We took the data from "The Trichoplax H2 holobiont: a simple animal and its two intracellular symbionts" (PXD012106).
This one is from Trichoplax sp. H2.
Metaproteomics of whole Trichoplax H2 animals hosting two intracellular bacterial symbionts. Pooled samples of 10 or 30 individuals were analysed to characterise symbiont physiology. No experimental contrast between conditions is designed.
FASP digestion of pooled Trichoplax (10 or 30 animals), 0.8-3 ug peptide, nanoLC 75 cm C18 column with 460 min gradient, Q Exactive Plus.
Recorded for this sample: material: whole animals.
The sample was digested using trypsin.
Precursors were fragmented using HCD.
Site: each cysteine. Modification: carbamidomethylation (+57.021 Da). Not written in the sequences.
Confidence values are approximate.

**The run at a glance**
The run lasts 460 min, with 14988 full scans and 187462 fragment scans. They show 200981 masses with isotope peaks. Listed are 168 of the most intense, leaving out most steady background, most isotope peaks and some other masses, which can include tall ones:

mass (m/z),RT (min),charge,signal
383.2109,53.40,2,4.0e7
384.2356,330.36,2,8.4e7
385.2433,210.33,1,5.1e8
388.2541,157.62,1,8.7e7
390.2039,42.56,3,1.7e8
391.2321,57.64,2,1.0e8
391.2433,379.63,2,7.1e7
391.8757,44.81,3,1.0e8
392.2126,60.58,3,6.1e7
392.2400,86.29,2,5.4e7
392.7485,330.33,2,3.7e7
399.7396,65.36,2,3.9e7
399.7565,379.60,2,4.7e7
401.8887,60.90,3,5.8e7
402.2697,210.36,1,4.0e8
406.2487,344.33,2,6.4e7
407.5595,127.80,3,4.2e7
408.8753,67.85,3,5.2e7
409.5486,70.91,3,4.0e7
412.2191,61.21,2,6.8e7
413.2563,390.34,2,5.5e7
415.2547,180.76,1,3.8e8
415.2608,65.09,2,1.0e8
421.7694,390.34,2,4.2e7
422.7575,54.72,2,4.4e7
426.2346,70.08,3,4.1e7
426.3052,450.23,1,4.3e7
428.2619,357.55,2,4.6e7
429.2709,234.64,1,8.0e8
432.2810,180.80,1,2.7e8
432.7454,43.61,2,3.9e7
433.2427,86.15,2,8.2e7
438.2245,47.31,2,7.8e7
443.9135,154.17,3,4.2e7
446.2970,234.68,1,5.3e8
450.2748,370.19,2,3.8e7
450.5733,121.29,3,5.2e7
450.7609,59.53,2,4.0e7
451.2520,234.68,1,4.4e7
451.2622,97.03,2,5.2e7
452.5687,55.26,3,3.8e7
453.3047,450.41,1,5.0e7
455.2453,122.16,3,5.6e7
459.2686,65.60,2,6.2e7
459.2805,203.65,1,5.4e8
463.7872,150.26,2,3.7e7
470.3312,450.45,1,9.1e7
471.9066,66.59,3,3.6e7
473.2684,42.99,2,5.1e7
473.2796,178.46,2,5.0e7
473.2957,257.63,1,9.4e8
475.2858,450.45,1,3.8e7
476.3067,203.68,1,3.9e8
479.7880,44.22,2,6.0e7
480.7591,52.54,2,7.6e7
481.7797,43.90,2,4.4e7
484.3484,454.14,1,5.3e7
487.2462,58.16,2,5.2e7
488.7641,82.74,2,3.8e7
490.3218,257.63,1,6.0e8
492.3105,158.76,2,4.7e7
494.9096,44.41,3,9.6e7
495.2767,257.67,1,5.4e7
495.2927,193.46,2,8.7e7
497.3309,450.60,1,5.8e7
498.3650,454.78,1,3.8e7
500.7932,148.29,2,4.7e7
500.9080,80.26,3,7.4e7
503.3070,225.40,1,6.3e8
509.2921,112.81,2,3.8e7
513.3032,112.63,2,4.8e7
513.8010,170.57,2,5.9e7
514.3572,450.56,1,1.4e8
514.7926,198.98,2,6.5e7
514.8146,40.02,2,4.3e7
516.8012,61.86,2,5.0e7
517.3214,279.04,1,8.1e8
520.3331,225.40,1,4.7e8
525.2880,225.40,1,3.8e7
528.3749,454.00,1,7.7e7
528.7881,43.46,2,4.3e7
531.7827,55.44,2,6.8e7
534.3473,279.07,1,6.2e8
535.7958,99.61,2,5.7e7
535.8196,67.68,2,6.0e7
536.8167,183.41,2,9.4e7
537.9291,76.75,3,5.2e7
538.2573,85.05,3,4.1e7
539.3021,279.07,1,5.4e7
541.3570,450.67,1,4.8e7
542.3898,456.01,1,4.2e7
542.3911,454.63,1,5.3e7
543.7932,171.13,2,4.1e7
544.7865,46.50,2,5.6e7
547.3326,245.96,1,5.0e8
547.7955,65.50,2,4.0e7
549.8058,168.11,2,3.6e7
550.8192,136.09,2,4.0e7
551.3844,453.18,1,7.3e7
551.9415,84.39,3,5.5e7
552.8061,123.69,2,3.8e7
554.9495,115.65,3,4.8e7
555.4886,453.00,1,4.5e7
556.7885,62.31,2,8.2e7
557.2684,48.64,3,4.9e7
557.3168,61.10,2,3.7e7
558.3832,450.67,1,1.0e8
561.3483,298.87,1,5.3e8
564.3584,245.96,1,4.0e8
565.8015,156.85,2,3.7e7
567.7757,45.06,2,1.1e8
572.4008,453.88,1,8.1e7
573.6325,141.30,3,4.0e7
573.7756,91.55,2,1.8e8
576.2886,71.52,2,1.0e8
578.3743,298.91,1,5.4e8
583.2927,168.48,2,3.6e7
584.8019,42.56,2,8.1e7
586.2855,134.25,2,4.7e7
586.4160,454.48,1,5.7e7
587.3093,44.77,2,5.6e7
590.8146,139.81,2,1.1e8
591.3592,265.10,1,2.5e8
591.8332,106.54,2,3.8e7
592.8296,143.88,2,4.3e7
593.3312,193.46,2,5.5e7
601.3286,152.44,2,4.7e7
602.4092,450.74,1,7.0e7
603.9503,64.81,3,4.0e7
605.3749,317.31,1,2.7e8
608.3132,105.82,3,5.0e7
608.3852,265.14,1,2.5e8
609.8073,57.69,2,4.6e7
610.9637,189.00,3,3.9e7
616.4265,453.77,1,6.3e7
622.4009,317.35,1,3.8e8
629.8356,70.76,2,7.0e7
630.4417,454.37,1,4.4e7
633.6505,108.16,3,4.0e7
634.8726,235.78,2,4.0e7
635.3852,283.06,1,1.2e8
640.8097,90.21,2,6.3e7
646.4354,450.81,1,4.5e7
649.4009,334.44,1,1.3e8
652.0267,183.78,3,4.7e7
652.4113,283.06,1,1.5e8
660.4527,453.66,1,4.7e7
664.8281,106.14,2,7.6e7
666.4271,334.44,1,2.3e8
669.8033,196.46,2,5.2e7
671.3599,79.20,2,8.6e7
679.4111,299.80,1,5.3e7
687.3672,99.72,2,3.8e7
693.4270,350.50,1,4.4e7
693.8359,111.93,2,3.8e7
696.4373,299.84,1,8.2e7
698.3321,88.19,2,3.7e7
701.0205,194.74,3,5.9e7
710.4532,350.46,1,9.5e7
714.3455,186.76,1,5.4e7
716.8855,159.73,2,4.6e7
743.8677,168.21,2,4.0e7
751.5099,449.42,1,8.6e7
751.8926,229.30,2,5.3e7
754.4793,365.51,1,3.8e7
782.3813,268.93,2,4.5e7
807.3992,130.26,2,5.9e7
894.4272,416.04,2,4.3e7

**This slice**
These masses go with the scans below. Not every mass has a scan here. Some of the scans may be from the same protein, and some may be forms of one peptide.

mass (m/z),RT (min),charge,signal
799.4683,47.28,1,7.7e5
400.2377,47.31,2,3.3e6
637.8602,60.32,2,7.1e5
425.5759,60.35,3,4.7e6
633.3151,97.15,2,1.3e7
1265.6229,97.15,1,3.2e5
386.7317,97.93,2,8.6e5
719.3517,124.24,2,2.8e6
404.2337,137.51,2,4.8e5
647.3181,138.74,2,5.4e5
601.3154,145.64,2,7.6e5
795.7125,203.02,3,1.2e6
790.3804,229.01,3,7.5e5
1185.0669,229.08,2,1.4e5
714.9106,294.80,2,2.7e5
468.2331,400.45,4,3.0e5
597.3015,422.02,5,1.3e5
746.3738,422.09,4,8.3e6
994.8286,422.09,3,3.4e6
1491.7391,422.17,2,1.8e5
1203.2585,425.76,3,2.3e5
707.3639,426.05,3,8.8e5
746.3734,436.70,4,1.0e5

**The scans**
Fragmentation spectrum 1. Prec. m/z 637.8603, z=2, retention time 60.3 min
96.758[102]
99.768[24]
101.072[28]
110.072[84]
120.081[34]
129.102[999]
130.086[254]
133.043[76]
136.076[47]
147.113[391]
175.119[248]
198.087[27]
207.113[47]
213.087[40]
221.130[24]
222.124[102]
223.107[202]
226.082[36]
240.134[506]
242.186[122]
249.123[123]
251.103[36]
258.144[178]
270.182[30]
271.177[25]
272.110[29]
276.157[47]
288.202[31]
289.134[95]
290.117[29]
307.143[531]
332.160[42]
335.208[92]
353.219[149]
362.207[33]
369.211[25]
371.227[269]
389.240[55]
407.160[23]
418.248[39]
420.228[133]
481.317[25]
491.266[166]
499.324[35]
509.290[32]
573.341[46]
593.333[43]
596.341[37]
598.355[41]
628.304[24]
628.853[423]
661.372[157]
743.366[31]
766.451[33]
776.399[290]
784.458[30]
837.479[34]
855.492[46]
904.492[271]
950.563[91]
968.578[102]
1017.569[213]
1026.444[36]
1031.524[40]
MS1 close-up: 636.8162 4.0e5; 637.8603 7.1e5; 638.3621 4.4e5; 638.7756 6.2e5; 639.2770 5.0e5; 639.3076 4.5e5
Possible identities: {"EKLKDGIALCK": "near certain, 99%"}
Assignments:
96.758[102] = n/a
99.768[24] = n/a
101.072[28] = n/a
110.072[84] = n/a
120.081[34] = n/a
129.102[999] = y1-H2O
130.086[254] = y1-NH3
133.043[76] = C(cam) immonium
136.076[47] = n/a
147.113[391] = y1
175.119[248] = n/a
198.087[27] = n/a
207.113[47] = n/a
213.087[40] = n/a
221.130[24] = n/a
222.124[102] = n/a
223.107[202] = n/a
226.082[36] = n/a
240.134[506] = b2-H2O
242.186[122] = internal KL
249.123[123] = n/a
251.103[36] = n/a
258.144[178] = b2
270.182[30] = n/a
271.177[25] = n/a
272.110[29] = n/a
276.157[47] = n/a
288.202[31] = n/a
289.134[95] = y2-H2O
290.117[29] = y2-NH3
307.143[531] = y2
332.160[42] = n/a
335.208[92] = n/a
353.219[149] = b3-H2O
362.207[33] = n/a
369.211[25] = n/a
371.227[269] = b3
389.240[55] = n/a
407.160[23] = n/a
418.248[39] = n/a
420.228[133] = y3
481.317[25] = b4-H2O
491.266[166] = y4
499.324[35] = b4
509.290[32] = y9 2+
573.341[46] = y10 2+
593.333[43] = n/a
596.341[37] = b5-H2O
598.355[41] = n/a
628.304[24] = n/a
628.853[423] = parent-H2O 2+
661.372[157] = y6
743.366[31] = n/a
766.451[33] = b7-H2O
776.399[290] = y7
784.458[30] = b7
837.479[34] = b8-H2O
855.492[46] = b8
904.492[271] = y8
950.563[91] = b9-H2O
968.578[102] = b9
1017.569[213] = y9
1026.444[36] = n/a
1031.524[40] = n/a

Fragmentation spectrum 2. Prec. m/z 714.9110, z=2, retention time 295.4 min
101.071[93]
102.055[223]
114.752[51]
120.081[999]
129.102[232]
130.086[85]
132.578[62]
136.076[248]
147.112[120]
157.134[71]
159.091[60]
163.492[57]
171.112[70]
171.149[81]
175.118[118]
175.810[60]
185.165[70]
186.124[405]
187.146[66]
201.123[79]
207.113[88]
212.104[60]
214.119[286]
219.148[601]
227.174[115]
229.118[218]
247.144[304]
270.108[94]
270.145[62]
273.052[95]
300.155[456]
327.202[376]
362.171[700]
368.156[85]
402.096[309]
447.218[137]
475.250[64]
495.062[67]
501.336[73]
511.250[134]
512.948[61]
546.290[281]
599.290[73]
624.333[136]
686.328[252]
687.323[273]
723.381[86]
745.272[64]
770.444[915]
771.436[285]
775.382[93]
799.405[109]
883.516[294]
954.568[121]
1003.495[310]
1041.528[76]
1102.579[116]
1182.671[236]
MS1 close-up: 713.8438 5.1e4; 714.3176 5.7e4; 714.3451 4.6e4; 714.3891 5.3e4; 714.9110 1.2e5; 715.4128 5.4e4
Possible identities: {"FVDLAIPGDQLLK": "near certain, 99%"}
Assignments:
101.071[93] = Q immonium
102.055[223] = n/a
114.752[51] = n/a
120.081[999] = F immonium
129.102[232] = y1-H2O
130.086[85] = y1-NH3
132.578[62] = n/a
136.076[248] = n/a
147.112[120] = y1
157.134[71] = n/a
159.091[60] = n/a
163.492[57] = n/a
171.112[70] = n/a
171.149[81] = n/a
175.118[118] = n/a
175.810[60] = n/a
185.165[70] = n/a
186.124[405] = n/a
187.146[66] = n/a
201.123[79] = internal DL-CO
207.113[88] = n/a
212.104[60] = n/a
214.119[286] = n/a
219.148[601] = a2
227.174[115] = internal LL
229.118[218] = internal DL
247.144[304] = b2
270.108[94] = internal PGD
270.145[62] = n/a
273.052[95] = n/a
300.155[456] = internal DLA
327.202[376] = n/a
362.171[700] = b3
368.156[85] = n/a
402.096[309] = n/a
447.218[137] = n/a
475.250[64] = b4
495.062[67] = n/a
501.336[73] = y4
511.250[134] = internal PGDQL
512.948[61] = n/a
546.290[281] = b5
599.290[73] = n/a
624.333[136] = internal PGDQLL
686.328[252] = n/a
687.323[273] = n/a
723.381[86] = n/a
745.272[64] = n/a
770.444[915] = y7
771.436[285] = n/a
775.382[93] = n/a
799.405[109] = n/a
883.516[294] = y8
954.568[121] = y9
1003.495[310] = n/a
1041.528[76] = n/a
1102.579[116] = n/a
1182.671[236] = y11

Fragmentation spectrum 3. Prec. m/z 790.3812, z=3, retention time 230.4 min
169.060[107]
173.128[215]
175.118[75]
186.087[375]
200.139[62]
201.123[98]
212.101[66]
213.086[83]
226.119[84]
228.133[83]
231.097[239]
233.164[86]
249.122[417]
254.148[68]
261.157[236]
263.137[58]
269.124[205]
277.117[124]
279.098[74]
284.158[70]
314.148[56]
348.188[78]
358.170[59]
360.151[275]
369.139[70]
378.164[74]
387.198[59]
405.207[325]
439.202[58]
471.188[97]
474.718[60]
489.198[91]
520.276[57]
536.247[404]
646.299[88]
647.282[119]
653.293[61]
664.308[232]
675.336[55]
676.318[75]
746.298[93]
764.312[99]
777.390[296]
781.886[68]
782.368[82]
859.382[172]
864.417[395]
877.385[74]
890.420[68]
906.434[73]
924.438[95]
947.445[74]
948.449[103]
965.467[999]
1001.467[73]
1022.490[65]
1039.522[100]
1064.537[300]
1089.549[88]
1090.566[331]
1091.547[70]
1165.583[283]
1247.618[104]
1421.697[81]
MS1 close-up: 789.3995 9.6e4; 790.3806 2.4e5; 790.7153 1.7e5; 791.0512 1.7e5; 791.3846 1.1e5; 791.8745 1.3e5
Possible identities: {"EFTEEQLAAGQTVTSLQMGSNK": "near certain, 99%"}
Assignments:
169.060[107] = n/a
173.128[215] = internal TV-CO
175.118[75] = n/a
186.087[375] = internal GQ
200.139[62] = n/a
201.123[98] = internal TV
212.101[66] = n/a
213.086[83] = internal TE-H2O
226.119[84] = n/a
228.133[83] = n/a
231.097[239] = internal TE
233.164[86] = n/a
249.122[417] = a2
254.148[68] = n/a
261.157[236] = y2
263.137[58] = n/a
269.124[205] = n/a
277.117[124] = b2
279.098[74] = n/a
284.158[70] = n/a
314.148[56] = n/a
348.188[78] = y3
358.170[59] = internal AGQT
360.151[275] = b3-H2O
369.139[70] = n/a
378.164[74] = b3
387.198[59] = y4-H2O
405.207[325] = y4
439.202[58] = n/a
471.188[97] = n/a
474.718[60] = n/a
489.198[91] = b4-H2O
520.276[57] = n/a
536.247[404] = y5
646.299[88] = y6-H2O
647.282[119] = y6-NH3
653.293[61] = n/a
664.308[232] = y6
675.336[55] = n/a
676.318[75] = n/a
746.298[93] = b6-H2O
764.312[99] = b6
777.390[296] = y7
781.886[68] = n/a
782.368[82] = n/a
859.382[172] = b7-H2O
864.417[395] = y8
877.385[74] = b7
890.420[68] = n/a
906.434[73] = n/a
924.438[95] = n/a
947.445[74] = n/a
948.449[103] = n/a
965.467[999] = y9
1001.467[73] = n/a
1022.490[65] = n/a
1039.522[100] = n/a
1064.537[300] = y10
1089.549[88] = n/a
1090.566[331] = n/a
1091.547[70] = n/a
1165.583[283] = y11
1247.618[104] = n/a
1421.697[81] = y14

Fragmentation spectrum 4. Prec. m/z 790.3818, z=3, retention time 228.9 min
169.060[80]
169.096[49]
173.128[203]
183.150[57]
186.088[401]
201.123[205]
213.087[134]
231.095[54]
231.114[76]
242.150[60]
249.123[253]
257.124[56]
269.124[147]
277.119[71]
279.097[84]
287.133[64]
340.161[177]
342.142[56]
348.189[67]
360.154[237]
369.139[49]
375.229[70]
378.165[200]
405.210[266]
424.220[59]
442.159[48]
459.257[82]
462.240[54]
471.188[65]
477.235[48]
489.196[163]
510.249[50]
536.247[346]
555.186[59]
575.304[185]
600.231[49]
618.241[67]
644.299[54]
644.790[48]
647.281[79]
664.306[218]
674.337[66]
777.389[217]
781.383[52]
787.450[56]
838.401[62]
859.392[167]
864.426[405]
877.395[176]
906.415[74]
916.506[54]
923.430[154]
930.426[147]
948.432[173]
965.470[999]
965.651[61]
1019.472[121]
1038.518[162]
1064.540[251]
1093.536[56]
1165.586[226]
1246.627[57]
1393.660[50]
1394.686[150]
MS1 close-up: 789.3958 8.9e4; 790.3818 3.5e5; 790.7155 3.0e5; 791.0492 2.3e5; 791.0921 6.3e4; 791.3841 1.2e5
Same precursor as scan 3, but 2 min earlier. The peaks in common include that scan's y4, y5, y6, y7, y8, y9, y10 and y11.
Possible identities: {"EFTEEQLAAGQTVTSLQMGSNK": "near certain, 99%"}
Assignments:
169.060[80] = n/a
169.096[49] = n/a
173.128[203] = internal TV-CO
183.150[57] = n/a
186.088[401] = internal GQ
201.123[205] = internal TV
213.087[134] = n/a
231.095[54] = n/a
231.114[76] = n/a
242.150[60] = internal QL
249.123[253] = a2
257.124[56] = internal AGQ
269.124[147] = internal GQT-H2O
277.119[71] = b2
279.097[84] = n/a
287.133[64] = internal GQT
340.161[177] = n/a
342.142[56] = n/a
348.189[67] = y3
360.154[237] = b3-H2O
369.139[49] = n/a
375.229[70] = n/a
378.165[200] = b3
405.210[266] = y4
424.220[59] = n/a
442.159[48] = n/a
459.257[82] = n/a
462.240[54] = n/a
471.188[65] = n/a
477.235[48] = n/a
489.196[163] = b4-H2O
510.249[50] = n/a
536.247[346] = y5
555.186[59] = n/a
575.304[185] = n/a
600.231[49] = n/a
618.241[67] = b5-H2O
644.299[54] = n/a
644.790[48] = n/a
647.281[79] = y6-NH3
664.306[218] = y6
674.337[66] = n/a
777.389[217] = y7
781.383[52] = n/a
787.450[56] = n/a
838.401[62] = n/a
859.392[167] = b7-H2O
864.426[405] = y8
877.395[176] = b7
906.415[74] = n/a
916.506[54] = n/a
923.430[154] = n/a
930.426[147] = b8-H2O
948.432[173] = b8
965.470[999] = y9
965.651[61] = n/a
1019.472[121] = b9
1038.518[162] = n/a
1064.540[251] = y10
1093.536[56] = n/a
1165.586[226] = y11
1246.627[57] = n/a
1393.660[50] = n/a
1394.686[150] = n/a

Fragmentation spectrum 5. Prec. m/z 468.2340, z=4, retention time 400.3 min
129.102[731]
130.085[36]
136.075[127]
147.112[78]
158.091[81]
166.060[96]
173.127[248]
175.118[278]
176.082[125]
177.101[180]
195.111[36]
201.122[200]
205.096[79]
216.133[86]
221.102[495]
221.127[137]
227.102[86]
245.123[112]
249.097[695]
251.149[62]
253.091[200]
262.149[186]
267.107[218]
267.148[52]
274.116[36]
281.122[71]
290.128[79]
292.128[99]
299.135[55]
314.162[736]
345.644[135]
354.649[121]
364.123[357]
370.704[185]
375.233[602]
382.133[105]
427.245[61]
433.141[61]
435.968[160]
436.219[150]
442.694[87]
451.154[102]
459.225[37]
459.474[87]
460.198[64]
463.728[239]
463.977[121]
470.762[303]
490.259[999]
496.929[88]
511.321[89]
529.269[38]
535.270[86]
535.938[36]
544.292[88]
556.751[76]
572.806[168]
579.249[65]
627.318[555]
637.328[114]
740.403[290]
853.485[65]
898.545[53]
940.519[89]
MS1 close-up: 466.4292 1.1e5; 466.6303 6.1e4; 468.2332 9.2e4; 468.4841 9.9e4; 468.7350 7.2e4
Possible identities: unknown

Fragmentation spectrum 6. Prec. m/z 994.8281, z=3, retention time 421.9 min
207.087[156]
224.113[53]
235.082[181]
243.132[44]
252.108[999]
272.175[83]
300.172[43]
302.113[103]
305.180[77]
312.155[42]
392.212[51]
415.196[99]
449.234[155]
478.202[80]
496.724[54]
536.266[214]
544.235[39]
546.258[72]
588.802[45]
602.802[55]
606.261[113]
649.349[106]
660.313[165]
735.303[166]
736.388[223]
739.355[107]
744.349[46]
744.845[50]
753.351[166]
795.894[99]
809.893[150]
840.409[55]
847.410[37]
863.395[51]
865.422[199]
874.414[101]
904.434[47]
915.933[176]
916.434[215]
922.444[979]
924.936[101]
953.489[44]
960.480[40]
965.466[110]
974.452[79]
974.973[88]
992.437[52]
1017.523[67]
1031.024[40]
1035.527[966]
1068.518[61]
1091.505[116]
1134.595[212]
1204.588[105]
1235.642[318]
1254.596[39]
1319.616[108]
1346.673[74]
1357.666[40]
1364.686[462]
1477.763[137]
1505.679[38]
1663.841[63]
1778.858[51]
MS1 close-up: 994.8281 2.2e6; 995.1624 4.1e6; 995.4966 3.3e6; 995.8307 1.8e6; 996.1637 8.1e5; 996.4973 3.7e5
Possible identities: {"HNPEQEKEVLDWIETVIGESLSGSSAK": "near certain, 99%"}
Assignments:
207.087[156] = n/a
224.113[53] = a2
235.082[181] = b2-NH3
243.132[44] = internal IE
252.108[999] = b2
272.175[83] = internal WI-CO
300.172[43] = internal WI
302.113[103] = internal DW
305.180[77] = y3
312.155[42] = n/a
392.212[51] = y4
415.196[99] = internal LDW
449.234[155] = y5
478.202[80] = b4
496.724[54] = b8 2+
536.266[214] = y6
544.235[39] = internal DWIE
546.258[72] = b9 2+
588.802[45] = n/a
602.802[55] = b10 2+
606.261[113] = b5
649.349[106] = y7
660.313[165] = b11 2+
735.303[166] = b6
736.388[223] = n/a
739.355[107] = n/a
744.349[46] = b12-H2O 2+
744.845[50] = b12-NH3 2+
753.351[166] = b12 2+
795.894[99] = n/a
809.893[150] = b13 2+
840.409[55] = n/a
847.410[37] = y9-H2O
863.395[51] = b7
865.422[199] = y9
874.414[101] = b14 2+
904.434[47] = y10-H2O
915.933[176] = b15-H2O 2+
916.434[215] = b15-H2O 2+ M+1
922.444[979] = y10
924.936[101] = b15 2+
953.489[44] = n/a
960.480[40] = n/a
965.466[110] = b16-H2O 2+
974.452[79] = n/a
974.973[88] = n/a
992.437[52] = b8
1017.523[67] = y11-H2O
1031.024[40] = n/a
1035.527[966] = y11
1068.518[61] = n/a
1091.505[116] = b9
1134.595[212] = y12
1204.588[105] = b10
1235.642[318] = y13
1254.596[39] = n/a
1319.616[108] = b11
1346.673[74] = y14-H2O
1357.666[40] = y25-NH3 2+
1364.686[462] = y14
1477.763[137] = y15
1505.679[38] = n/a
1663.841[63] = y16
1778.858[51] = y17

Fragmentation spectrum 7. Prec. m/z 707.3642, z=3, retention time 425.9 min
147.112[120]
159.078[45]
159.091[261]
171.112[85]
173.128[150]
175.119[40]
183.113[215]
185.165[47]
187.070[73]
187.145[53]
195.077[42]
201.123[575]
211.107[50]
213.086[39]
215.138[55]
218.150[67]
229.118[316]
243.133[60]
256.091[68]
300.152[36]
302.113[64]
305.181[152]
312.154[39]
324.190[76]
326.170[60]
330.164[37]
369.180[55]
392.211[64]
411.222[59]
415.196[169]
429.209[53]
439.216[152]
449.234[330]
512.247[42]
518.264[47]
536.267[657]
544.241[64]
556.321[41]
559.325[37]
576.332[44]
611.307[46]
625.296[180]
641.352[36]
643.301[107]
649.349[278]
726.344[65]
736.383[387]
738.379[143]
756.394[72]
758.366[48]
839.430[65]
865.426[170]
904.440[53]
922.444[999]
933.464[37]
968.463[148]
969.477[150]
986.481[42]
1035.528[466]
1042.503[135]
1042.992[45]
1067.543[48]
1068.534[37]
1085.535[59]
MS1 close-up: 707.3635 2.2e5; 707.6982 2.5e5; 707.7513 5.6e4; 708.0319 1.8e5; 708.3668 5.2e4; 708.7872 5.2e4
Compared with scan 6, the neutral mass is about 862.39 Da lighter. Recurring here: that scan's y3, y4, y5, y6, y7, y9, y10 and y11. Shifted by that mass: that scan's b9 to 229.118 (b2 here).
Possible identities: {"EVLDWIETVIGESLSGSSAK": "near certain, 99%"}
Assignments:
147.112[120] = y1
159.078[45] = internal SA
159.091[261] = W immonium
171.112[85] = internal IG
173.128[150] = n/a
175.119[40] = n/a
183.113[215] = n/a
185.165[47] = n/a
187.070[73] = internal GE
187.145[53] = n/a
195.077[42] = n/a
201.123[575] = a2
211.107[50] = b2-H2O
213.086[39] = n/a
215.138[55] = internal IE-CO
218.150[67] = y2
229.118[316] = b2
243.133[60] = internal IE
256.091[68] = n/a
300.152[36] = internal IGE
302.113[64] = internal DW
305.181[152] = y3
312.154[39] = internal ETV-H2O
324.190[76] = b3-H2O
326.170[60] = n/a
330.164[37] = internal ETV
369.180[55] = n/a
392.211[64] = y4
411.222[59] = n/a
415.196[169] = internal LDW
429.209[53] = internal WIE
439.216[152] = b4-H2O
449.234[330] = y5
512.247[42] = n/a
518.264[47] = y11 2+
536.267[657] = y6
544.241[64] = internal DWIE
556.321[41] = n/a
559.325[37] = n/a
576.332[44] = n/a
611.307[46] = n/a
625.296[180] = b5-H2O
641.352[36] = n/a
643.301[107] = b5
649.349[278] = y7
726.344[65] = n/a
736.383[387] = y8
738.379[143] = b6-H2O
756.394[72] = b6
758.366[48] = n/a
839.430[65] = n/a
865.426[170] = y9
904.440[53] = y10-H2O
922.444[999] = y10
933.464[37] = n/a
968.463[148] = b8-H2O
969.477[150] = n/a
986.481[42] = b8
1035.528[466] = y11
1042.503[135] = n/a
1042.992[45] = n/a
1067.543[48] = b9-H2O
1068.534[37] = n/a
1085.535[59] = n/a

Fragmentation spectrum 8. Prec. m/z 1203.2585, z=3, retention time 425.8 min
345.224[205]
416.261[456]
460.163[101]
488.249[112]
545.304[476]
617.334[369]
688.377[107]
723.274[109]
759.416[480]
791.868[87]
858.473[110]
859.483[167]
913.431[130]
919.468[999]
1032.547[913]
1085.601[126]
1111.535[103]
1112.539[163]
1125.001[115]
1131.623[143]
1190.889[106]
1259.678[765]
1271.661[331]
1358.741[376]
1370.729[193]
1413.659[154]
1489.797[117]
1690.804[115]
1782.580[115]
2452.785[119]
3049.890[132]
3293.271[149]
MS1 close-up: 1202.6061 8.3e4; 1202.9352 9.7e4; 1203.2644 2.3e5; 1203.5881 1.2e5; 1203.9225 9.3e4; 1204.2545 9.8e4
Possible identities: {"YGVSVTDTFQTVDLYEGQNMVQVICTIEALGR selected as M+1": "very likely, 90%"}
Assignments:
345.224[205] = y3
416.261[456] = y4
460.163[101] = n/a
488.249[112] = b5-H2O
545.304[476] = y5
617.334[369] = n/a
688.377[107] = n/a
723.274[109] = n/a
759.416[480] = n/a
791.868[87] = n/a
858.473[110] = n/a
859.483[167] = n/a
913.431[130] = n/a
919.468[999] = y8
1032.547[913] = y9
1085.601[126] = n/a
1111.535[103] = n/a
1112.539[163] = n/a
1125.001[115] = n/a
1131.623[143] = y10
1190.889[106] = n/a
1259.678[765] = y11
1271.661[331] = n/a
1358.741[376] = y12
1370.729[193] = n/a
1413.659[154] = b13
1489.797[117] = y13
1690.804[115] = n/a
1782.580[115] = n/a
2452.785[119] = n/a
3049.890[132] = n/a
3293.271[149] = n/a

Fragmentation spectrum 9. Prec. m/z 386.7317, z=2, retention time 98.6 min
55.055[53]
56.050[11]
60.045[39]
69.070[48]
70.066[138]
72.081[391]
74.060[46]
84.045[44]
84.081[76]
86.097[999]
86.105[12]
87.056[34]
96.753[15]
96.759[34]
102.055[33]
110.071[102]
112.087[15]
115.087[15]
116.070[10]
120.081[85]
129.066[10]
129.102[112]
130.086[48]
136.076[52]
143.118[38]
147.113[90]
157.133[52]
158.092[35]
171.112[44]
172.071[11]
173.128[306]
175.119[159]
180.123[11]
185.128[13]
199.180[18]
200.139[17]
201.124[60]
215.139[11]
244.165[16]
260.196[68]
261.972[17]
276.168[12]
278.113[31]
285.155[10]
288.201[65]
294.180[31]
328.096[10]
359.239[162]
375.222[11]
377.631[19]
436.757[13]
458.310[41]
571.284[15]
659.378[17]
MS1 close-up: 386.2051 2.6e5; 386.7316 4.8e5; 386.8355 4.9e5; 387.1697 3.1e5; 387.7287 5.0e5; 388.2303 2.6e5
Possible identities: {"IGNLDIK": "toss-up, 50%", "IGNLDLK": "long shot, 25%", "something unlisted": "long shot, 25%"}
These differ only by I and L, which have the same mass.
Assignments (top candidate):
55.055[53] = n/a
56.050[11] = n/a
60.045[39] = n/a
69.070[48] = n/a
70.066[138] = n/a
72.081[391] = n/a
74.060[46] = n/a
84.045[44] = n/a
84.081[76] = K-NH3 immonium
86.097[999] = L/I immonium
86.105[12] = n/a
87.056[34] = N immonium
96.753[15] = n/a
96.759[34] = n/a
102.055[33] = n/a
110.071[102] = n/a
112.087[15] = n/a
115.087[15] = n/a
116.070[10] = n/a
120.081[85] = n/a
129.066[10] = n/a
129.102[112] = y1-H2O
130.086[48] = y1-NH3
136.076[52] = n/a
143.118[38] = a2
147.113[90] = y1
157.133[52] = n/a
158.092[35] = n/a
171.112[44] = b2
172.071[11] = n/a
173.128[306] = n/a
175.119[159] = n/a
180.123[11] = n/a
185.128[13] = n/a
199.180[18] = n/a
200.139[17] = n/a
201.124[60] = n/a
215.139[11] = n/a
244.165[16] = n/a
260.196[68] = y2
261.972[17] = n/a
276.168[12] = n/a
278.113[31] = n/a
285.155[10] = b3
288.201[65] = n/a
294.180[31] = n/a
328.096[10] = n/a
359.239[162] = n/a
375.222[11] = y3
377.631[19] = n/a
436.757[13] = n/a
458.310[41] = n/a
571.284[15] = n/a
659.378[17] = n/a

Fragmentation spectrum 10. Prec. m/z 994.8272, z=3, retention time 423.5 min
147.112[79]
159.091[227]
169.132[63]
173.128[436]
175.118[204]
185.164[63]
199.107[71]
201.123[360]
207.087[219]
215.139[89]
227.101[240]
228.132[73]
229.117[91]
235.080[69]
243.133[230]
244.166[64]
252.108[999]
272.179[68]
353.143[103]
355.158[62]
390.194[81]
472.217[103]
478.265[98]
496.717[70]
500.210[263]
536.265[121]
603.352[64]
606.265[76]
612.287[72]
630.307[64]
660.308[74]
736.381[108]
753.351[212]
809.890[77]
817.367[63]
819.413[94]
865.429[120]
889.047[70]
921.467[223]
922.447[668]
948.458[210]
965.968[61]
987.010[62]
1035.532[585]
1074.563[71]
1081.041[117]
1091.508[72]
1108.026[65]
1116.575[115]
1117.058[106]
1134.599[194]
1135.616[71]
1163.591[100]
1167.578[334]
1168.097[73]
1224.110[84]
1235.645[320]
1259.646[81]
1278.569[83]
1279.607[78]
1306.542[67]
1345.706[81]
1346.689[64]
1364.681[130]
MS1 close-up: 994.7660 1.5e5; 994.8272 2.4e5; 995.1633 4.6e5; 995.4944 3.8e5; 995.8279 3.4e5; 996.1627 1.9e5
Same precursor as scan 6, but 2 min later. Shared peaks include that scan's b13 2+, y6, y9, y10, y11, y12, y13 and y14.
Possible identities: {"HNPEQEKEVLDWIETVIGESLSGSSAK": "near certain, 99%"}
Assignments:
147.112[79] = y1
159.091[227] = W immonium
169.132[63] = n/a
173.128[436] = n/a
175.118[204] = n/a
185.164[63] = n/a
199.107[71] = internal PE-CO
201.123[360] = y2-NH3
207.087[219] = n/a
215.139[89] = internal IE-CO
227.101[240] = internal PE
228.132[73] = n/a
229.117[91] = internal EV
235.080[69] = b2-NH3
243.133[230] = internal IE
244.166[64] = n/a
252.108[999] = b2
272.179[68] = n/a
353.143[103] = n/a
355.158[62] = internal PEQ
390.194[81] = n/a
472.217[103] = n/a
478.265[98] = n/a
496.717[70] = b8 2+
500.210[263] = n/a
536.265[121] = y6
603.352[64] = n/a
606.265[76] = b5
612.287[72] = n/a
630.307[64] = n/a
660.308[74] = b11 2+
736.381[108] = y8
753.351[212] = b12 2+
809.890[77] = b13 2+
817.367[63] = n/a
819.413[94] = n/a
865.429[120] = y9
889.047[70] = n/a
921.467[223] = n/a
922.447[668] = y10
948.458[210] = n/a
965.968[61] = b16-NH3 2+
987.010[62] = y19-H2O 2+
1035.532[585] = y11
1074.563[71] = n/a
1081.041[117] = n/a
1091.508[72] = b9
1108.026[65] = n/a
1116.575[115] = y12-H2O
1117.058[106] = n/a
1134.599[194] = y12
1135.616[71] = n/a
1163.591[100] = n/a
1167.578[334] = b20 2+
1168.097[73] = n/a
1224.110[84] = b21 2+
1235.645[320] = y13
1259.646[81] = n/a
1278.569[83] = n/a
1279.607[78] = n/a
1306.542[67] = n/a
1345.706[81] = n/a
1346.689[64] = y14-H2O
1364.681[130] = y14

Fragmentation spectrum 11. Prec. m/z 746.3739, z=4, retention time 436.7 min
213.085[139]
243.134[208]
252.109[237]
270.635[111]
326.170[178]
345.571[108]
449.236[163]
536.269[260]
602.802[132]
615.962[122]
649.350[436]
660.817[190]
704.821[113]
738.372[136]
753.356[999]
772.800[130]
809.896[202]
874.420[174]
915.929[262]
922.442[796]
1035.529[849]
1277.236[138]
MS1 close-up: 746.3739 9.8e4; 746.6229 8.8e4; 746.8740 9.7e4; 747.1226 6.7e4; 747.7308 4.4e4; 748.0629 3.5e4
The same neutral mass as scan 6, in a different charge state, but 15 min later. The peaks in common include scan 6's b12 2+, b13 2+, b14 2+, y5, y6, y7, y10 and y11.
Possible identities: {"HNPEQEKEVLDWIETVIGESLSGSSAK": "very likely, 90%"}
Assignments:
213.085[139] = n/a
243.134[208] = internal IE
252.109[237] = b2
270.635[111] = n/a
326.170[178] = n/a
345.571[108] = n/a
449.236[163] = y5
536.269[260] = y6
602.802[132] = b10 2+
615.962[122] = n/a
649.350[436] = y7
660.817[190] = n/a
704.821[113] = n/a
738.372[136] = n/a
753.356[999] = b12 2+
772.800[130] = n/a
809.896[202] = b13 2+
874.420[174] = b14 2+
915.929[262] = b15-H2O 2+
922.442[796] = y10
1035.529[849] = y11
1277.236[138] = n/a

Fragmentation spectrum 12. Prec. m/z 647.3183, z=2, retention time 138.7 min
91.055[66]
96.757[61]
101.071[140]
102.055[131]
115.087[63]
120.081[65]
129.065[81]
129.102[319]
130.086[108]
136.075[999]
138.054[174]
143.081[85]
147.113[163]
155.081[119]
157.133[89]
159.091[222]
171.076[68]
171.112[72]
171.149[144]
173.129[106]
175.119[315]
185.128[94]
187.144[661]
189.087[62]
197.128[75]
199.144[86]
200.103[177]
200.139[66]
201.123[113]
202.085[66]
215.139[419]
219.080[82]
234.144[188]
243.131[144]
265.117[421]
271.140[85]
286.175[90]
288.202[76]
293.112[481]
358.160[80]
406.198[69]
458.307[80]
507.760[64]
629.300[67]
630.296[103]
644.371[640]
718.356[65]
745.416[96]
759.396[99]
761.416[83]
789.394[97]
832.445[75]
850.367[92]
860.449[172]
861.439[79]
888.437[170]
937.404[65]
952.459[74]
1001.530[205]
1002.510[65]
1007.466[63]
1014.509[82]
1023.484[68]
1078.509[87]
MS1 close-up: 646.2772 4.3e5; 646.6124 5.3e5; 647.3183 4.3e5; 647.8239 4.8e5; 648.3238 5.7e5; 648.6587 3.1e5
Possible identities: {"YEIEDPGTTIR": "near certain, 99%"}
Assignments:
91.055[66] = n/a
96.757[61] = n/a
101.071[140] = n/a
102.055[131] = E immonium
115.087[63] = n/a
120.081[65] = n/a
129.065[81] = n/a
129.102[319] = n/a
130.086[108] = n/a
136.075[999] = Y immonium
138.054[174] = n/a
143.081[85] = n/a
147.113[163] = n/a
155.081[119] = n/a
157.133[89] = n/a
159.091[222] = n/a
171.076[68] = n/a
171.112[72] = n/a
171.149[144] = n/a
173.129[106] = n/a
175.119[315] = y1
185.128[94] = n/a
187.144[661] = n/a
189.087[62] = n/a
197.128[75] = n/a
199.144[86] = n/a
200.103[177] = n/a
200.139[66] = n/a
201.123[113] = n/a
202.085[66] = n/a
215.139[419] = n/a
219.080[82] = n/a
234.144[188] = n/a
243.131[144] = n/a
265.117[421] = a2
271.140[85] = n/a
286.175[90] = n/a
288.202[76] = y2
293.112[481] = b2
358.160[80] = internal IED
406.198[69] = b3
458.307[80] = n/a
507.760[64] = n/a
629.300[67] = n/a
630.296[103] = n/a
644.371[640] = y6
718.356[65] = n/a
745.416[96] = n/a
759.396[99] = y7
761.416[83] = n/a
789.394[97] = n/a
832.445[75] = n/a
850.367[92] = n/a
860.449[172] = n/a
861.439[79] = n/a
888.437[170] = y8
937.404[65] = n/a
952.459[74] = n/a
1001.530[205] = y9
1002.510[65] = n/a
1007.466[63] = n/a
1014.509[82] = n/a
1023.484[68] = n/a
1078.509[87] = n/a

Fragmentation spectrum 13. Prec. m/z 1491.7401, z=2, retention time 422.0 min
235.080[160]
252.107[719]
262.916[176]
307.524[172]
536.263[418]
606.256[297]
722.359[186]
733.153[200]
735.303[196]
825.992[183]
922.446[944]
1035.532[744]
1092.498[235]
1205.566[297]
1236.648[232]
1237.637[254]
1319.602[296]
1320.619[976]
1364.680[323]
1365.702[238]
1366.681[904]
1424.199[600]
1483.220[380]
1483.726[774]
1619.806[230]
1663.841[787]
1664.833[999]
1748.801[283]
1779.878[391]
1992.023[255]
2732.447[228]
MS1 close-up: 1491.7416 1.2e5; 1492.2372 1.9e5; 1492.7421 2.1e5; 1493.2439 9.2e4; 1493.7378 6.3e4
Same neutral mass as scan 11, at another charge, but 15 min earlier. Recurring here: scan 11's b2, y6, y10 and y11.
Possible identities: {"HNPEQEKEVLDWIETVIGESLSGSSAK": "very likely, 90%"}
Assignments:
235.080[160] = b2-NH3
252.107[719] = b2
262.916[176] = n/a
307.524[172] = n/a
536.263[418] = y6
606.256[297] = b5
722.359[186] = n/a
733.153[200] = n/a
735.303[196] = b6
825.992[183] = n/a
922.446[944] = y10
1035.532[744] = y11
1092.498[235] = n/a
1205.566[297] = n/a
1236.648[232] = n/a
1237.637[254] = n/a
1319.602[296] = b11
1320.619[976] = n/a
1364.680[323] = y14
1365.702[238] = n/a
1366.681[904] = n/a
1424.199[600] = n/a
1483.220[380] = parent-NH3 2+
1483.726[774] = parent-NH3 2+ M+1
1619.806[230] = n/a
1663.841[787] = y16
1664.833[999] = y16 M+1
1748.801[283] = n/a
1779.878[391] = n/a
1992.023[255] = n/a
2732.447[228] = n/a

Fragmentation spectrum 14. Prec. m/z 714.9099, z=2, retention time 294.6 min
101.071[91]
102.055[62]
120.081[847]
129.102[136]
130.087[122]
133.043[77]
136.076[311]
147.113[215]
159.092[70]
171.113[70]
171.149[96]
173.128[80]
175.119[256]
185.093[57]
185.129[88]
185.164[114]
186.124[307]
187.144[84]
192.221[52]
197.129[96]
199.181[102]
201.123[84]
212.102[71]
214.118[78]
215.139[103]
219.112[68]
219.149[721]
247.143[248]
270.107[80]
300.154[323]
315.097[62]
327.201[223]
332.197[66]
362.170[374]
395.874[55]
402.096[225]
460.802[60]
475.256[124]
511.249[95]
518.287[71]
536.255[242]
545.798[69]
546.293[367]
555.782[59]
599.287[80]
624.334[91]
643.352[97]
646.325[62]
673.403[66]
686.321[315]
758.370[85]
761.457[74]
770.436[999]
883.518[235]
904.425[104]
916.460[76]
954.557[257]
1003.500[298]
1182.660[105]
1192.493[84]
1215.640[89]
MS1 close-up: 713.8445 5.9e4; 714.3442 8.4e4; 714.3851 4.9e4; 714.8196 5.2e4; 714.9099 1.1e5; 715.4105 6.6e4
The same precursor as scan 2. Shared peaks include scan 2's b3, b4, b5, y1, y7, y8, y9 and y11.
Possible identities: {"FVDLAIPGDQLLK": "near certain, 99%"}
Assignments:
101.071[91] = Q immonium
102.055[62] = n/a
120.081[847] = F immonium
129.102[136] = y1-H2O
130.087[122] = y1-NH3
133.043[77] = n/a
136.076[311] = n/a
147.113[215] = y1
159.092[70] = n/a
171.113[70] = n/a
171.149[96] = n/a
173.128[80] = n/a
175.119[256] = n/a
185.093[57] = n/a
185.129[88] = internal LA
185.164[114] = n/a
186.124[307] = n/a
187.144[84] = n/a
192.221[52] = n/a
197.129[96] = n/a
199.181[102] = n/a
201.123[84] = n/a
212.102[71] = n/a
214.118[78] = n/a
215.139[103] = n/a
219.112[68] = n/a
219.149[721] = a2
247.143[248] = b2
270.107[80] = internal PGD
300.154[323] = internal DLA
315.097[62] = n/a
327.201[223] = n/a
332.197[66] = n/a
362.170[374] = b3
395.874[55] = n/a
402.096[225] = n/a
460.802[60] = n/a
475.256[124] = b4
511.249[95] = internal PGDQL
518.287[71] = n/a
536.255[242] = n/a
545.798[69] = n/a
546.293[367] = b5
555.782[59] = n/a
599.287[80] = n/a
624.334[91] = internal PGDQLL
643.352[97] = n/a
646.325[62] = n/a
673.403[66] = n/a
686.321[315] = n/a
758.370[85] = n/a
761.457[74] = n/a
770.436[999] = y7
883.518[235] = y8
904.425[104] = n/a
916.460[76] = n/a
954.557[257] = y9
1003.500[298] = n/a
1182.660[105] = y11
1192.493[84] = n/a
1215.640[89] = n/a

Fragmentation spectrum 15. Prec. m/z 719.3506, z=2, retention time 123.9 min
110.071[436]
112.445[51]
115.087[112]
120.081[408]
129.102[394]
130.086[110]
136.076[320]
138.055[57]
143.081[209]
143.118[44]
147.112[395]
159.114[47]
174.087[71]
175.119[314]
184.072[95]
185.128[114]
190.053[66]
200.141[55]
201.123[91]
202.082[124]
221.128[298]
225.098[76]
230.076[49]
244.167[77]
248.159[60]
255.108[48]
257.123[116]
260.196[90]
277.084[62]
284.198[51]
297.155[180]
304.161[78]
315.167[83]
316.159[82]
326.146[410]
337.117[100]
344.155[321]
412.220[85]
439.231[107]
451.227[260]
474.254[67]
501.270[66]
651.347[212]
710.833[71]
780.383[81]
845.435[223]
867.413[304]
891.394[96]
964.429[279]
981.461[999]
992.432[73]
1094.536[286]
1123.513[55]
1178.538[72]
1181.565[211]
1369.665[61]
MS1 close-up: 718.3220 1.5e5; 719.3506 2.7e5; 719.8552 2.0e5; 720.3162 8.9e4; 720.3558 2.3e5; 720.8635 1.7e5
Possible identities: no confident match

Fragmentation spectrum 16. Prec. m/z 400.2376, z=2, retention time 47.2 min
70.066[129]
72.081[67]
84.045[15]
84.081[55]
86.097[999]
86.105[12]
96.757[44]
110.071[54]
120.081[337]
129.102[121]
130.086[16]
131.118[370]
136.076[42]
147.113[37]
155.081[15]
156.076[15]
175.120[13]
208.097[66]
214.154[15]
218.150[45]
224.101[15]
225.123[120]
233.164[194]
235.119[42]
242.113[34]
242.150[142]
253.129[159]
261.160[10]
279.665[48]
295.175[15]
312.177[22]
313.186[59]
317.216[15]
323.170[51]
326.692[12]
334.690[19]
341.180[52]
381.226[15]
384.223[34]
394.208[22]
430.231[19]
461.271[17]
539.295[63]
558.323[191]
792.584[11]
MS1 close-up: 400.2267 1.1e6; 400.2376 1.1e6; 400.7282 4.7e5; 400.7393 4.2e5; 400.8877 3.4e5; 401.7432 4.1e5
Possible identities: {"LQPGSVAK": "near certain, 99%"}
Assignments:
70.066[129] = P immonium
72.081[67] = V immonium
84.045[15] = Q-NH3 immonium
84.081[55] = K-NH3 immonium
86.097[999] = L/I immonium
86.105[12] = n/a
96.757[44] = n/a
110.071[54] = n/a
120.081[337] = n/a
129.102[121] = y1-H2O
130.086[16] = y1-NH3
131.118[370] = n/a
136.076[42] = n/a
147.113[37] = y1
155.081[15] = internal PG
156.076[15] = n/a
175.120[13] = n/a
208.097[66] = n/a
214.154[15] = a2
218.150[45] = y2
224.101[15] = internal PGS-H2O
225.123[120] = b2-NH3
233.164[194] = n/a
235.119[42] = n/a
242.113[34] = internal PGS
242.150[142] = b2
253.129[159] = n/a
261.160[10] = n/a
279.665[48] = y6 2+
295.175[15] = n/a
312.177[22] = n/a
313.186[59] = n/a
317.216[15] = y3
323.170[51] = n/a
326.692[12] = n/a
334.690[19] = y7-H2O 2+
341.180[52] = internal PGSV
381.226[15] = n/a
384.223[34] = n/a
394.208[22] = n/a
430.231[19] = n/a
461.271[17] = y5
539.295[63] = n/a
558.323[191] = y6
792.584[11] = n/a

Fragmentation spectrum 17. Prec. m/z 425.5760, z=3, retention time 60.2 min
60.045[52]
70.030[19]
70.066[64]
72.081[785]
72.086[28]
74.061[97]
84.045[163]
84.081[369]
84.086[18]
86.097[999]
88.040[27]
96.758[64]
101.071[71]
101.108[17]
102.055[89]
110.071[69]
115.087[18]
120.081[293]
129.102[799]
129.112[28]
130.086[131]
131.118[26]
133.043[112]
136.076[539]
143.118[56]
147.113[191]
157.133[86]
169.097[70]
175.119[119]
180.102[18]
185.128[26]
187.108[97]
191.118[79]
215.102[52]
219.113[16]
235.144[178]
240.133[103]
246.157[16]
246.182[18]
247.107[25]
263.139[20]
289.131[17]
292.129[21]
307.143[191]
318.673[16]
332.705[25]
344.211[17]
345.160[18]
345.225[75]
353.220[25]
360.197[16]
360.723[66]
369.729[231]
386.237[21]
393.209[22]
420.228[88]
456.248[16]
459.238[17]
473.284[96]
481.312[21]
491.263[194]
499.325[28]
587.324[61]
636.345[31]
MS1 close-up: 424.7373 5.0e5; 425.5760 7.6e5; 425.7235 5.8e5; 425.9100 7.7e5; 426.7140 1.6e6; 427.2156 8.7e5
The same neutral mass as scan 1, in a different charge state and at about the same time. Recurring here: scan 1's b4, y1, y2, y3 and y4.
Possible identities: {"EKLKDGIALCK": "near certain, 99%"}
Assignments:
60.045[52] = n/a
70.030[19] = n/a
70.066[64] = n/a
72.081[785] = n/a
72.086[28] = n/a
74.061[97] = y1 2+
84.045[163] = E-H2O immonium
84.081[369] = K-NH3 immonium
84.086[18] = n/a
86.097[999] = L/I immonium
88.040[27] = D immonium
96.758[64] = n/a
101.071[71] = n/a
101.108[17] = K immonium
102.055[89] = a1
110.071[69] = n/a
115.087[18] = n/a
120.081[293] = n/a
129.102[799] = y1-H2O
129.112[28] = n/a
130.086[131] = y1-NH3
131.118[26] = n/a
133.043[112] = C(cam) immonium
136.076[539] = n/a
143.118[56] = n/a
147.113[191] = y1
157.133[86] = n/a
169.097[70] = n/a
175.119[119] = n/a
180.102[18] = n/a
185.128[26] = n/a
187.108[97] = n/a
191.118[79] = n/a
215.102[52] = n/a
219.113[16] = n/a
235.144[178] = n/a
240.133[103] = b2-H2O
246.157[16] = n/a
246.182[18] = n/a
247.107[25] = n/a
263.139[20] = n/a
289.131[17] = y2-H2O
292.129[21] = n/a
307.143[191] = y2
318.673[16] = n/a
332.705[25] = n/a
344.211[17] = n/a
345.160[18] = internal ALC
345.225[75] = n/a
353.220[25] = b3-H2O
360.197[16] = n/a
360.723[66] = n/a
369.729[231] = n/a
386.237[21] = n/a
393.209[22] = n/a
420.228[88] = y3
456.248[16] = n/a
459.238[17] = n/a
473.284[96] = n/a
481.312[21] = b4-H2O
491.263[194] = y4
499.325[28] = b4
587.324[61] = y5-NH3
636.345[31] = n/a

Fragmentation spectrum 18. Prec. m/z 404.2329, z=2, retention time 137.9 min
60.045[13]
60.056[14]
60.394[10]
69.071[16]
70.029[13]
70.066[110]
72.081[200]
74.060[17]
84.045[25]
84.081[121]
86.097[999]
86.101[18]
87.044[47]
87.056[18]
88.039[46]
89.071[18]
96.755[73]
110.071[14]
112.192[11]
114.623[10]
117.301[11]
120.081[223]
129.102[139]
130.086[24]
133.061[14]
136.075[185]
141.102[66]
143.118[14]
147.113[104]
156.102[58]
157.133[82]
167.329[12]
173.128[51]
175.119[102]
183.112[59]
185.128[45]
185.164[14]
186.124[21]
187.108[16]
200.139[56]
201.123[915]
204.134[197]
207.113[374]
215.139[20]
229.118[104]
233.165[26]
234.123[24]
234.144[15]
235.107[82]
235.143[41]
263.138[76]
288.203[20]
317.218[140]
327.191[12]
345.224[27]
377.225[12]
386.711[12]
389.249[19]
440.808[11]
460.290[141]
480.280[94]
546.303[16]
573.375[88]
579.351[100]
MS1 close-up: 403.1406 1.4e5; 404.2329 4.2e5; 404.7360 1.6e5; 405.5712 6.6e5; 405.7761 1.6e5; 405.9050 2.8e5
Possible identities: {"DIVYLGK": "near certain, 98%"}
Assignments:
60.045[13] = n/a
60.056[14] = n/a
60.394[10] = n/a
69.071[16] = n/a
70.029[13] = n/a
70.066[110] = n/a
72.081[200] = V immonium
74.060[17] = n/a
84.045[25] = n/a
84.081[121] = K-NH3 immonium
86.097[999] = L/I immonium
86.101[18] = n/a
87.044[47] = n/a
87.056[18] = n/a
88.039[46] = a1
89.071[18] = n/a
96.755[73] = n/a
110.071[14] = n/a
112.192[11] = n/a
114.623[10] = n/a
117.301[11] = n/a
120.081[223] = n/a
129.102[139] = y1-H2O
130.086[24] = y1-NH3
133.061[14] = n/a
136.075[185] = Y immonium
141.102[66] = n/a
143.118[14] = n/a
147.113[104] = y1
156.102[58] = n/a
157.133[82] = n/a
167.329[12] = n/a
173.128[51] = n/a
175.119[102] = n/a
183.112[59] = n/a
185.128[45] = n/a
185.164[14] = n/a
186.124[21] = y2-H2O
187.108[16] = y2-NH3
200.139[56] = n/a
201.123[915] = a2
204.134[197] = y2
207.113[374] = n/a
215.139[20] = n/a
229.118[104] = b2
233.165[26] = n/a
234.123[24] = n/a
234.144[15] = n/a
235.107[82] = n/a
235.143[41] = internal VY-CO
263.138[76] = internal VY
288.203[20] = n/a
317.218[140] = y3
327.191[12] = n/a
345.224[27] = n/a
377.225[12] = n/a
386.711[12] = n/a
389.249[19] = n/a
440.808[11] = n/a
460.290[141] = n/a
480.280[94] = y4
546.303[16] = n/a
573.375[88] = n/a
579.351[100] = y5

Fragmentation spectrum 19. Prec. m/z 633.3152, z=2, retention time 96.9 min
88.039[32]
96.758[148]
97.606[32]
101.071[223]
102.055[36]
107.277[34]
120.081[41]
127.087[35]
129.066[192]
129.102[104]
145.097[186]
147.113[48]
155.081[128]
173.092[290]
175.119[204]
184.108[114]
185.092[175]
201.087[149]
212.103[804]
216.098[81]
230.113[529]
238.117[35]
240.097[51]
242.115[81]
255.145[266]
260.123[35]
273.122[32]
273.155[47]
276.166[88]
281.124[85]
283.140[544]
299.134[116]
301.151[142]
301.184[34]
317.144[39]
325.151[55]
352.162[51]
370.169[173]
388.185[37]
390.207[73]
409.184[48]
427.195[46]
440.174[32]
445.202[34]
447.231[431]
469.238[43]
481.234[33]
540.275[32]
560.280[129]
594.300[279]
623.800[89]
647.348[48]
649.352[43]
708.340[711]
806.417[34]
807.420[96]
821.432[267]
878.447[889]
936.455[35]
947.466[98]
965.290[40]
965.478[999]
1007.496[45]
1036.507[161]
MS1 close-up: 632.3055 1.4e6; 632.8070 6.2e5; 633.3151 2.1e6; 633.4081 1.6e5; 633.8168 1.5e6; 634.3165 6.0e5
Possible identities: {"GATASGINFGNTR": "near certain, 99%"}
Assignments:
88.039[32] = n/a
96.758[148] = n/a
97.606[32] = n/a
101.071[223] = a2
102.055[36] = n/a
107.277[34] = n/a
120.081[41] = F immonium
127.087[35] = n/a
129.066[192] = b2
129.102[104] = n/a
145.097[186] = internal AT-CO
147.113[48] = n/a
155.081[128] = internal AT-H2O
173.092[290] = internal AT
175.119[204] = y1
184.108[114] = n/a
185.092[175] = n/a
201.087[149] = n/a
212.103[804] = b3-H2O
216.098[81] = internal NT
230.113[529] = b3
238.117[35] = n/a
240.097[51] = n/a
242.115[81] = internal TAS-H2O
255.145[266] = n/a
260.123[35] = internal TAS
273.122[32] = n/a
273.155[47] = a4
276.166[88] = y2
281.124[85] = n/a
283.140[544] = b4-H2O
299.134[116] = n/a
301.151[142] = b4
301.184[34] = n/a
317.144[39] = internal TASG
325.151[55] = n/a
352.162[51] = n/a
370.169[173] = b5-H2O
388.185[37] = b5
390.207[73] = y3
409.184[48] = n/a
427.195[46] = b6-H2O
440.174[32] = n/a
445.202[34] = b6
447.231[431] = y4
469.238[43] = n/a
481.234[33] = n/a
540.275[32] = b7-H2O
560.280[129] = y11-H2O 2+
594.300[279] = y5
623.800[89] = n/a
647.348[48] = n/a
649.352[43] = n/a
708.340[711] = y6
806.417[34] = n/a
807.420[96] = n/a
821.432[267] = y7
878.447[889] = y8
936.455[35] = n/a
947.466[98] = y9-H2O
965.290[40] = n/a
965.478[999] = y9
1007.496[45] = n/a
1036.507[161] = y10

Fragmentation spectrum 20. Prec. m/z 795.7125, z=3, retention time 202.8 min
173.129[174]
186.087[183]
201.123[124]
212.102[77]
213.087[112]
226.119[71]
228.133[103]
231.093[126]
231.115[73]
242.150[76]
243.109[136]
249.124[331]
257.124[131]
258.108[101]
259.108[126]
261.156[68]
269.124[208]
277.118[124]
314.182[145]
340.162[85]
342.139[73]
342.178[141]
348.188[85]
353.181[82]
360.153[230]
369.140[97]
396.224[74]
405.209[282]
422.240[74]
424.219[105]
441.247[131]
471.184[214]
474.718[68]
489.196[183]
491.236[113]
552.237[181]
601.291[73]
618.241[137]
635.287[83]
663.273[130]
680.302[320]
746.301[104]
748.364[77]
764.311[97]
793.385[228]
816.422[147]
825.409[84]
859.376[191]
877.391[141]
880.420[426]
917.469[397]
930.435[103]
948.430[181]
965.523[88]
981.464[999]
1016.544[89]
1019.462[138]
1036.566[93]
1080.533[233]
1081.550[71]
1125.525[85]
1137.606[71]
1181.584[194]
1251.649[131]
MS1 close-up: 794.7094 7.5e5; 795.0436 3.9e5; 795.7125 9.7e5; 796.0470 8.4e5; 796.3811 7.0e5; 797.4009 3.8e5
Relative to scan 4, this peptide measures about 15.99 Da heavier. Shared peaks include that scan's b2, b7, b8, b9, y3 and y4. Moved by the same mass: that scan's y6 to 680.302, y7 to 793.385, y8 to 880.420, y9 to 981.464, y10 to 1080.533.
Possible identities: {"EFTEEQLAAGQTVTSLQM[Oxidation]GSNK": "near certain, 99%"}
Assignments:
173.129[174] = internal TV-CO
186.087[183] = internal GQ
201.123[124] = internal TV
212.102[77] = n/a
213.087[112] = n/a
226.119[71] = n/a
228.133[103] = n/a
231.093[126] = n/a
231.115[73] = n/a
242.150[76] = internal QL
243.109[136] = n/a
249.124[331] = a2
257.124[131] = internal AGQ
258.108[101] = internal EQ
259.108[126] = b2-H2O
261.156[68] = y2
269.124[208] = n/a
277.118[124] = b2
314.182[145] = n/a
340.162[85] = n/a
342.139[73] = n/a
342.178[141] = n/a
348.188[85] = y3
353.181[82] = n/a
360.153[230] = b3-H2O
369.140[97] = n/a
396.224[74] = n/a
405.209[282] = y4
422.240[74] = n/a
424.219[105] = n/a
441.247[131] = n/a
471.184[214] = n/a
474.718[68] = n/a
489.196[183] = b4-H2O
491.236[113] = y9 2+
552.237[181] = n/a
601.291[73] = n/a
618.241[137] = b5-H2O
635.287[83] = n/a
663.273[130] = y6-NH3
680.302[320] = y6
746.301[104] = b6-H2O
748.364[77] = n/a
764.311[97] = b6
793.385[228] = y7
816.422[147] = y8-CH4SO
825.409[84] = n/a
859.376[191] = b7-H2O
877.391[141] = b7
880.420[426] = y8
917.469[397] = y9-CH4SO
930.435[103] = n/a
948.430[181] = b8
965.523[88] = n/a
981.464[999] = y9
1016.544[89] = n/a
1019.462[138] = b9
1036.566[93] = n/a
1080.533[233] = y10
1081.550[71] = n/a
1125.525[85] = n/a
1137.606[71] = n/a
1181.584[194] = y11
1251.649[131] = n/a
Probably co-isolated: VGAINTAGITYSSPLK (2+), giving b3 228.133, y9 965.523, y10 1036.566, y11 1137.606, y12 1251.649

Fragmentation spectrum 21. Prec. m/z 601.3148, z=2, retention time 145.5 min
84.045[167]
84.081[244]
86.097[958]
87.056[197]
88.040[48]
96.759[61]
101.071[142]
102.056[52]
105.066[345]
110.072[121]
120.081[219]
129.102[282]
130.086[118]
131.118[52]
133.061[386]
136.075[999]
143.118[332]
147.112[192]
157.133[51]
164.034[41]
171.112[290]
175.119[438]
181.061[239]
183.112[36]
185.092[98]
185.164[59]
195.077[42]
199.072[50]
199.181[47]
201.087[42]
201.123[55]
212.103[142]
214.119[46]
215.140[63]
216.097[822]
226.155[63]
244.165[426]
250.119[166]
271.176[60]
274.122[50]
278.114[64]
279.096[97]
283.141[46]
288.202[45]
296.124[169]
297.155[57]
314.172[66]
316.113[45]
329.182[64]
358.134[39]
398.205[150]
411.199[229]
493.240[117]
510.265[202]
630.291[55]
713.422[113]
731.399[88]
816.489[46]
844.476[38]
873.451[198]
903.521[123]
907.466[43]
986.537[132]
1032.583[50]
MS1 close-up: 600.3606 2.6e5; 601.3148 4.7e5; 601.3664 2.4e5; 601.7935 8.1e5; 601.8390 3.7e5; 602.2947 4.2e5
Possible identities: {"SQICLGGEIPK": "near certain, 99%"}
Assignments:
84.045[167] = E-H2O immonium
84.081[244] = K-NH3 immonium
86.097[958] = L/I immonium
87.056[197] = n/a
88.040[48] = n/a
96.759[61] = n/a
101.071[142] = Q immonium
102.056[52] = E immonium
105.066[345] = n/a
110.072[121] = n/a
120.081[219] = n/a
129.102[282] = y1-H2O
130.086[118] = y1-NH3
131.118[52] = n/a
133.061[386] = n/a
136.075[999] = n/a
143.118[332] = n/a
147.112[192] = y1
157.133[51] = n/a
164.034[41] = n/a
171.112[290] = n/a
175.119[438] = n/a
181.061[239] = n/a
183.112[36] = n/a
185.092[98] = n/a
185.164[59] = n/a
195.077[42] = n/a
199.072[50] = b2-NH3
199.181[47] = n/a
201.087[42] = n/a
201.123[55] = n/a
212.103[142] = n/a
214.119[46] = n/a
215.140[63] = n/a
216.097[822] = b2
226.155[63] = y2-H2O
244.165[426] = y2
250.119[166] = n/a
271.176[60] = n/a
274.122[50] = n/a
278.114[64] = n/a
279.096[97] = n/a
283.141[46] = n/a
288.202[45] = n/a
296.124[169] = n/a
297.155[57] = n/a
314.172[66] = n/a
316.113[45] = n/a
329.182[64] = b3
358.134[39] = n/a
398.205[150] = n/a
411.199[229] = n/a
493.240[117] = n/a
510.265[202] = n/a
630.291[55] = n/a
713.422[113] = y7
731.399[88] = n/a
816.489[46] = n/a
844.476[38] = n/a
873.451[198] = y8
903.521[123] = n/a
907.466[43] = n/a
986.537[132] = y9
1032.583[50] = n/a

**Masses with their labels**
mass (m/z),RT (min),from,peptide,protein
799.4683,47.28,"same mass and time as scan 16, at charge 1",LQPGSVAK,Calponin-homology (CH) domain-containing protein (B3RX68)
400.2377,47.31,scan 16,LQPGSVAK,Calponin-homology (CH) domain-containing protein (B3RX68)
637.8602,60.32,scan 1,EKLKDGIALCK,Calponin-homology (CH) domain-containing protein (B3RX68)
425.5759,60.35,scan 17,EKLKDGIALCK,Calponin-homology (CH) domain-containing protein (B3RX68)
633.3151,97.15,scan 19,GATASGINFGNTR,Calponin-homology (CH) domain-containing protein (B3RX68)
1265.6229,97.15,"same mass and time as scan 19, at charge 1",GATASGINFGNTR,Calponin-homology (CH) domain-containing protein (B3RX68)
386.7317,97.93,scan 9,IGNLDIK (uncertain),"CRAL-TRIO domain-containing protein (B3S554), if the peptide is right"
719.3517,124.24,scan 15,unknown,-
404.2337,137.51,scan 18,DIVYLGK,Uncharacterized protein (B3RK88)
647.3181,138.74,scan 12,YEIEDPGTTIR,CRAL-TRIO domain-containing protein (B3S554)
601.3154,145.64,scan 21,SQICLGGEIPK,CRAL-TRIO domain-containing protein (B3S554)
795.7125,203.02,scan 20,EFTEEQLAAGQTVTSLQM[Oxidation]GSNK,Calponin-homology (CH) domain-containing protein (B3RX68)
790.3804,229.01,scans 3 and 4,EFTEEQLAAGQTVTSLQMGSNK,Calponin-homology (CH) domain-containing protein (B3RX68)
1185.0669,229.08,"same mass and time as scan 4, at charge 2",EFTEEQLAAGQTVTSLQMGSNK,Calponin-homology (CH) domain-containing protein (B3RX68)
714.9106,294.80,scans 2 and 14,FVDLAIPGDQLLK,Uncharacterized protein (B3RK88)
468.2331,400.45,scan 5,unknown,-
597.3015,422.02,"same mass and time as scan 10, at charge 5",HNPEQEKEVLDWIETVIGESLSGSSAK,Calponin-homology (CH) domain-containing protein (B3RX68)
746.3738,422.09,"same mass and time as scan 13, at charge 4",HNPEQEKEVLDWIETVIGESLSGSSAK,Calponin-homology (CH) domain-containing protein (B3RX68)
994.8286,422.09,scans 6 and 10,HNPEQEKEVLDWIETVIGESLSGSSAK,Calponin-homology (CH) domain-containing protein (B3RX68)
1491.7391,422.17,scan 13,HNPEQEKEVLDWIETVIGESLSGSSAK,Calponin-homology (CH) domain-containing protein (B3RX68)
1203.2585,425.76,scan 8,YGVSVTDTFQTVDLYEGQNMVQVICTIEALGR selected as M+1,Calponin-homology (CH) domain-containing protein (B3RX68)
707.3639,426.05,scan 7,EVLDWIETVIGESLSGSSAK,Calponin-homology (CH) domain-containing protein (B3RX68)
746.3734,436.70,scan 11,HNPEQEKEVLDWIETVIGESLSGSSAK,Calponin-homology (CH) domain-containing protein (B3RX68)

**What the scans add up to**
- Scans 1, 3, 4, 6, 7, 8, 10, 11, 13, 16, 17, 19 and 20: 7 peptides of Calponin-homology (CH) domain-containing protein (TRIADDRAFT_25453, B3RX68, Trichoplax adhaerens). These scans cover residues 22-59, 64-71, 95-126 and 147-181 of its 183 residues.
- Scans 2, 14 and 18: 2 peptides of Uncharacterized protein (TRIADDRAFT_52755, B3RK88, Trichoplax adhaerens). These scans cover residues 160-166 and 178-190 of its 227 residues.
- Scans 12 and 21: 2 peptides of CRAL-TRIO domain-containing protein (TRIADDRAFT_29265, B3S554, Trichoplax adhaerens). These scans cover residues 214-224 and 253-263 of its 360 residues. Scan 9 may belong here too.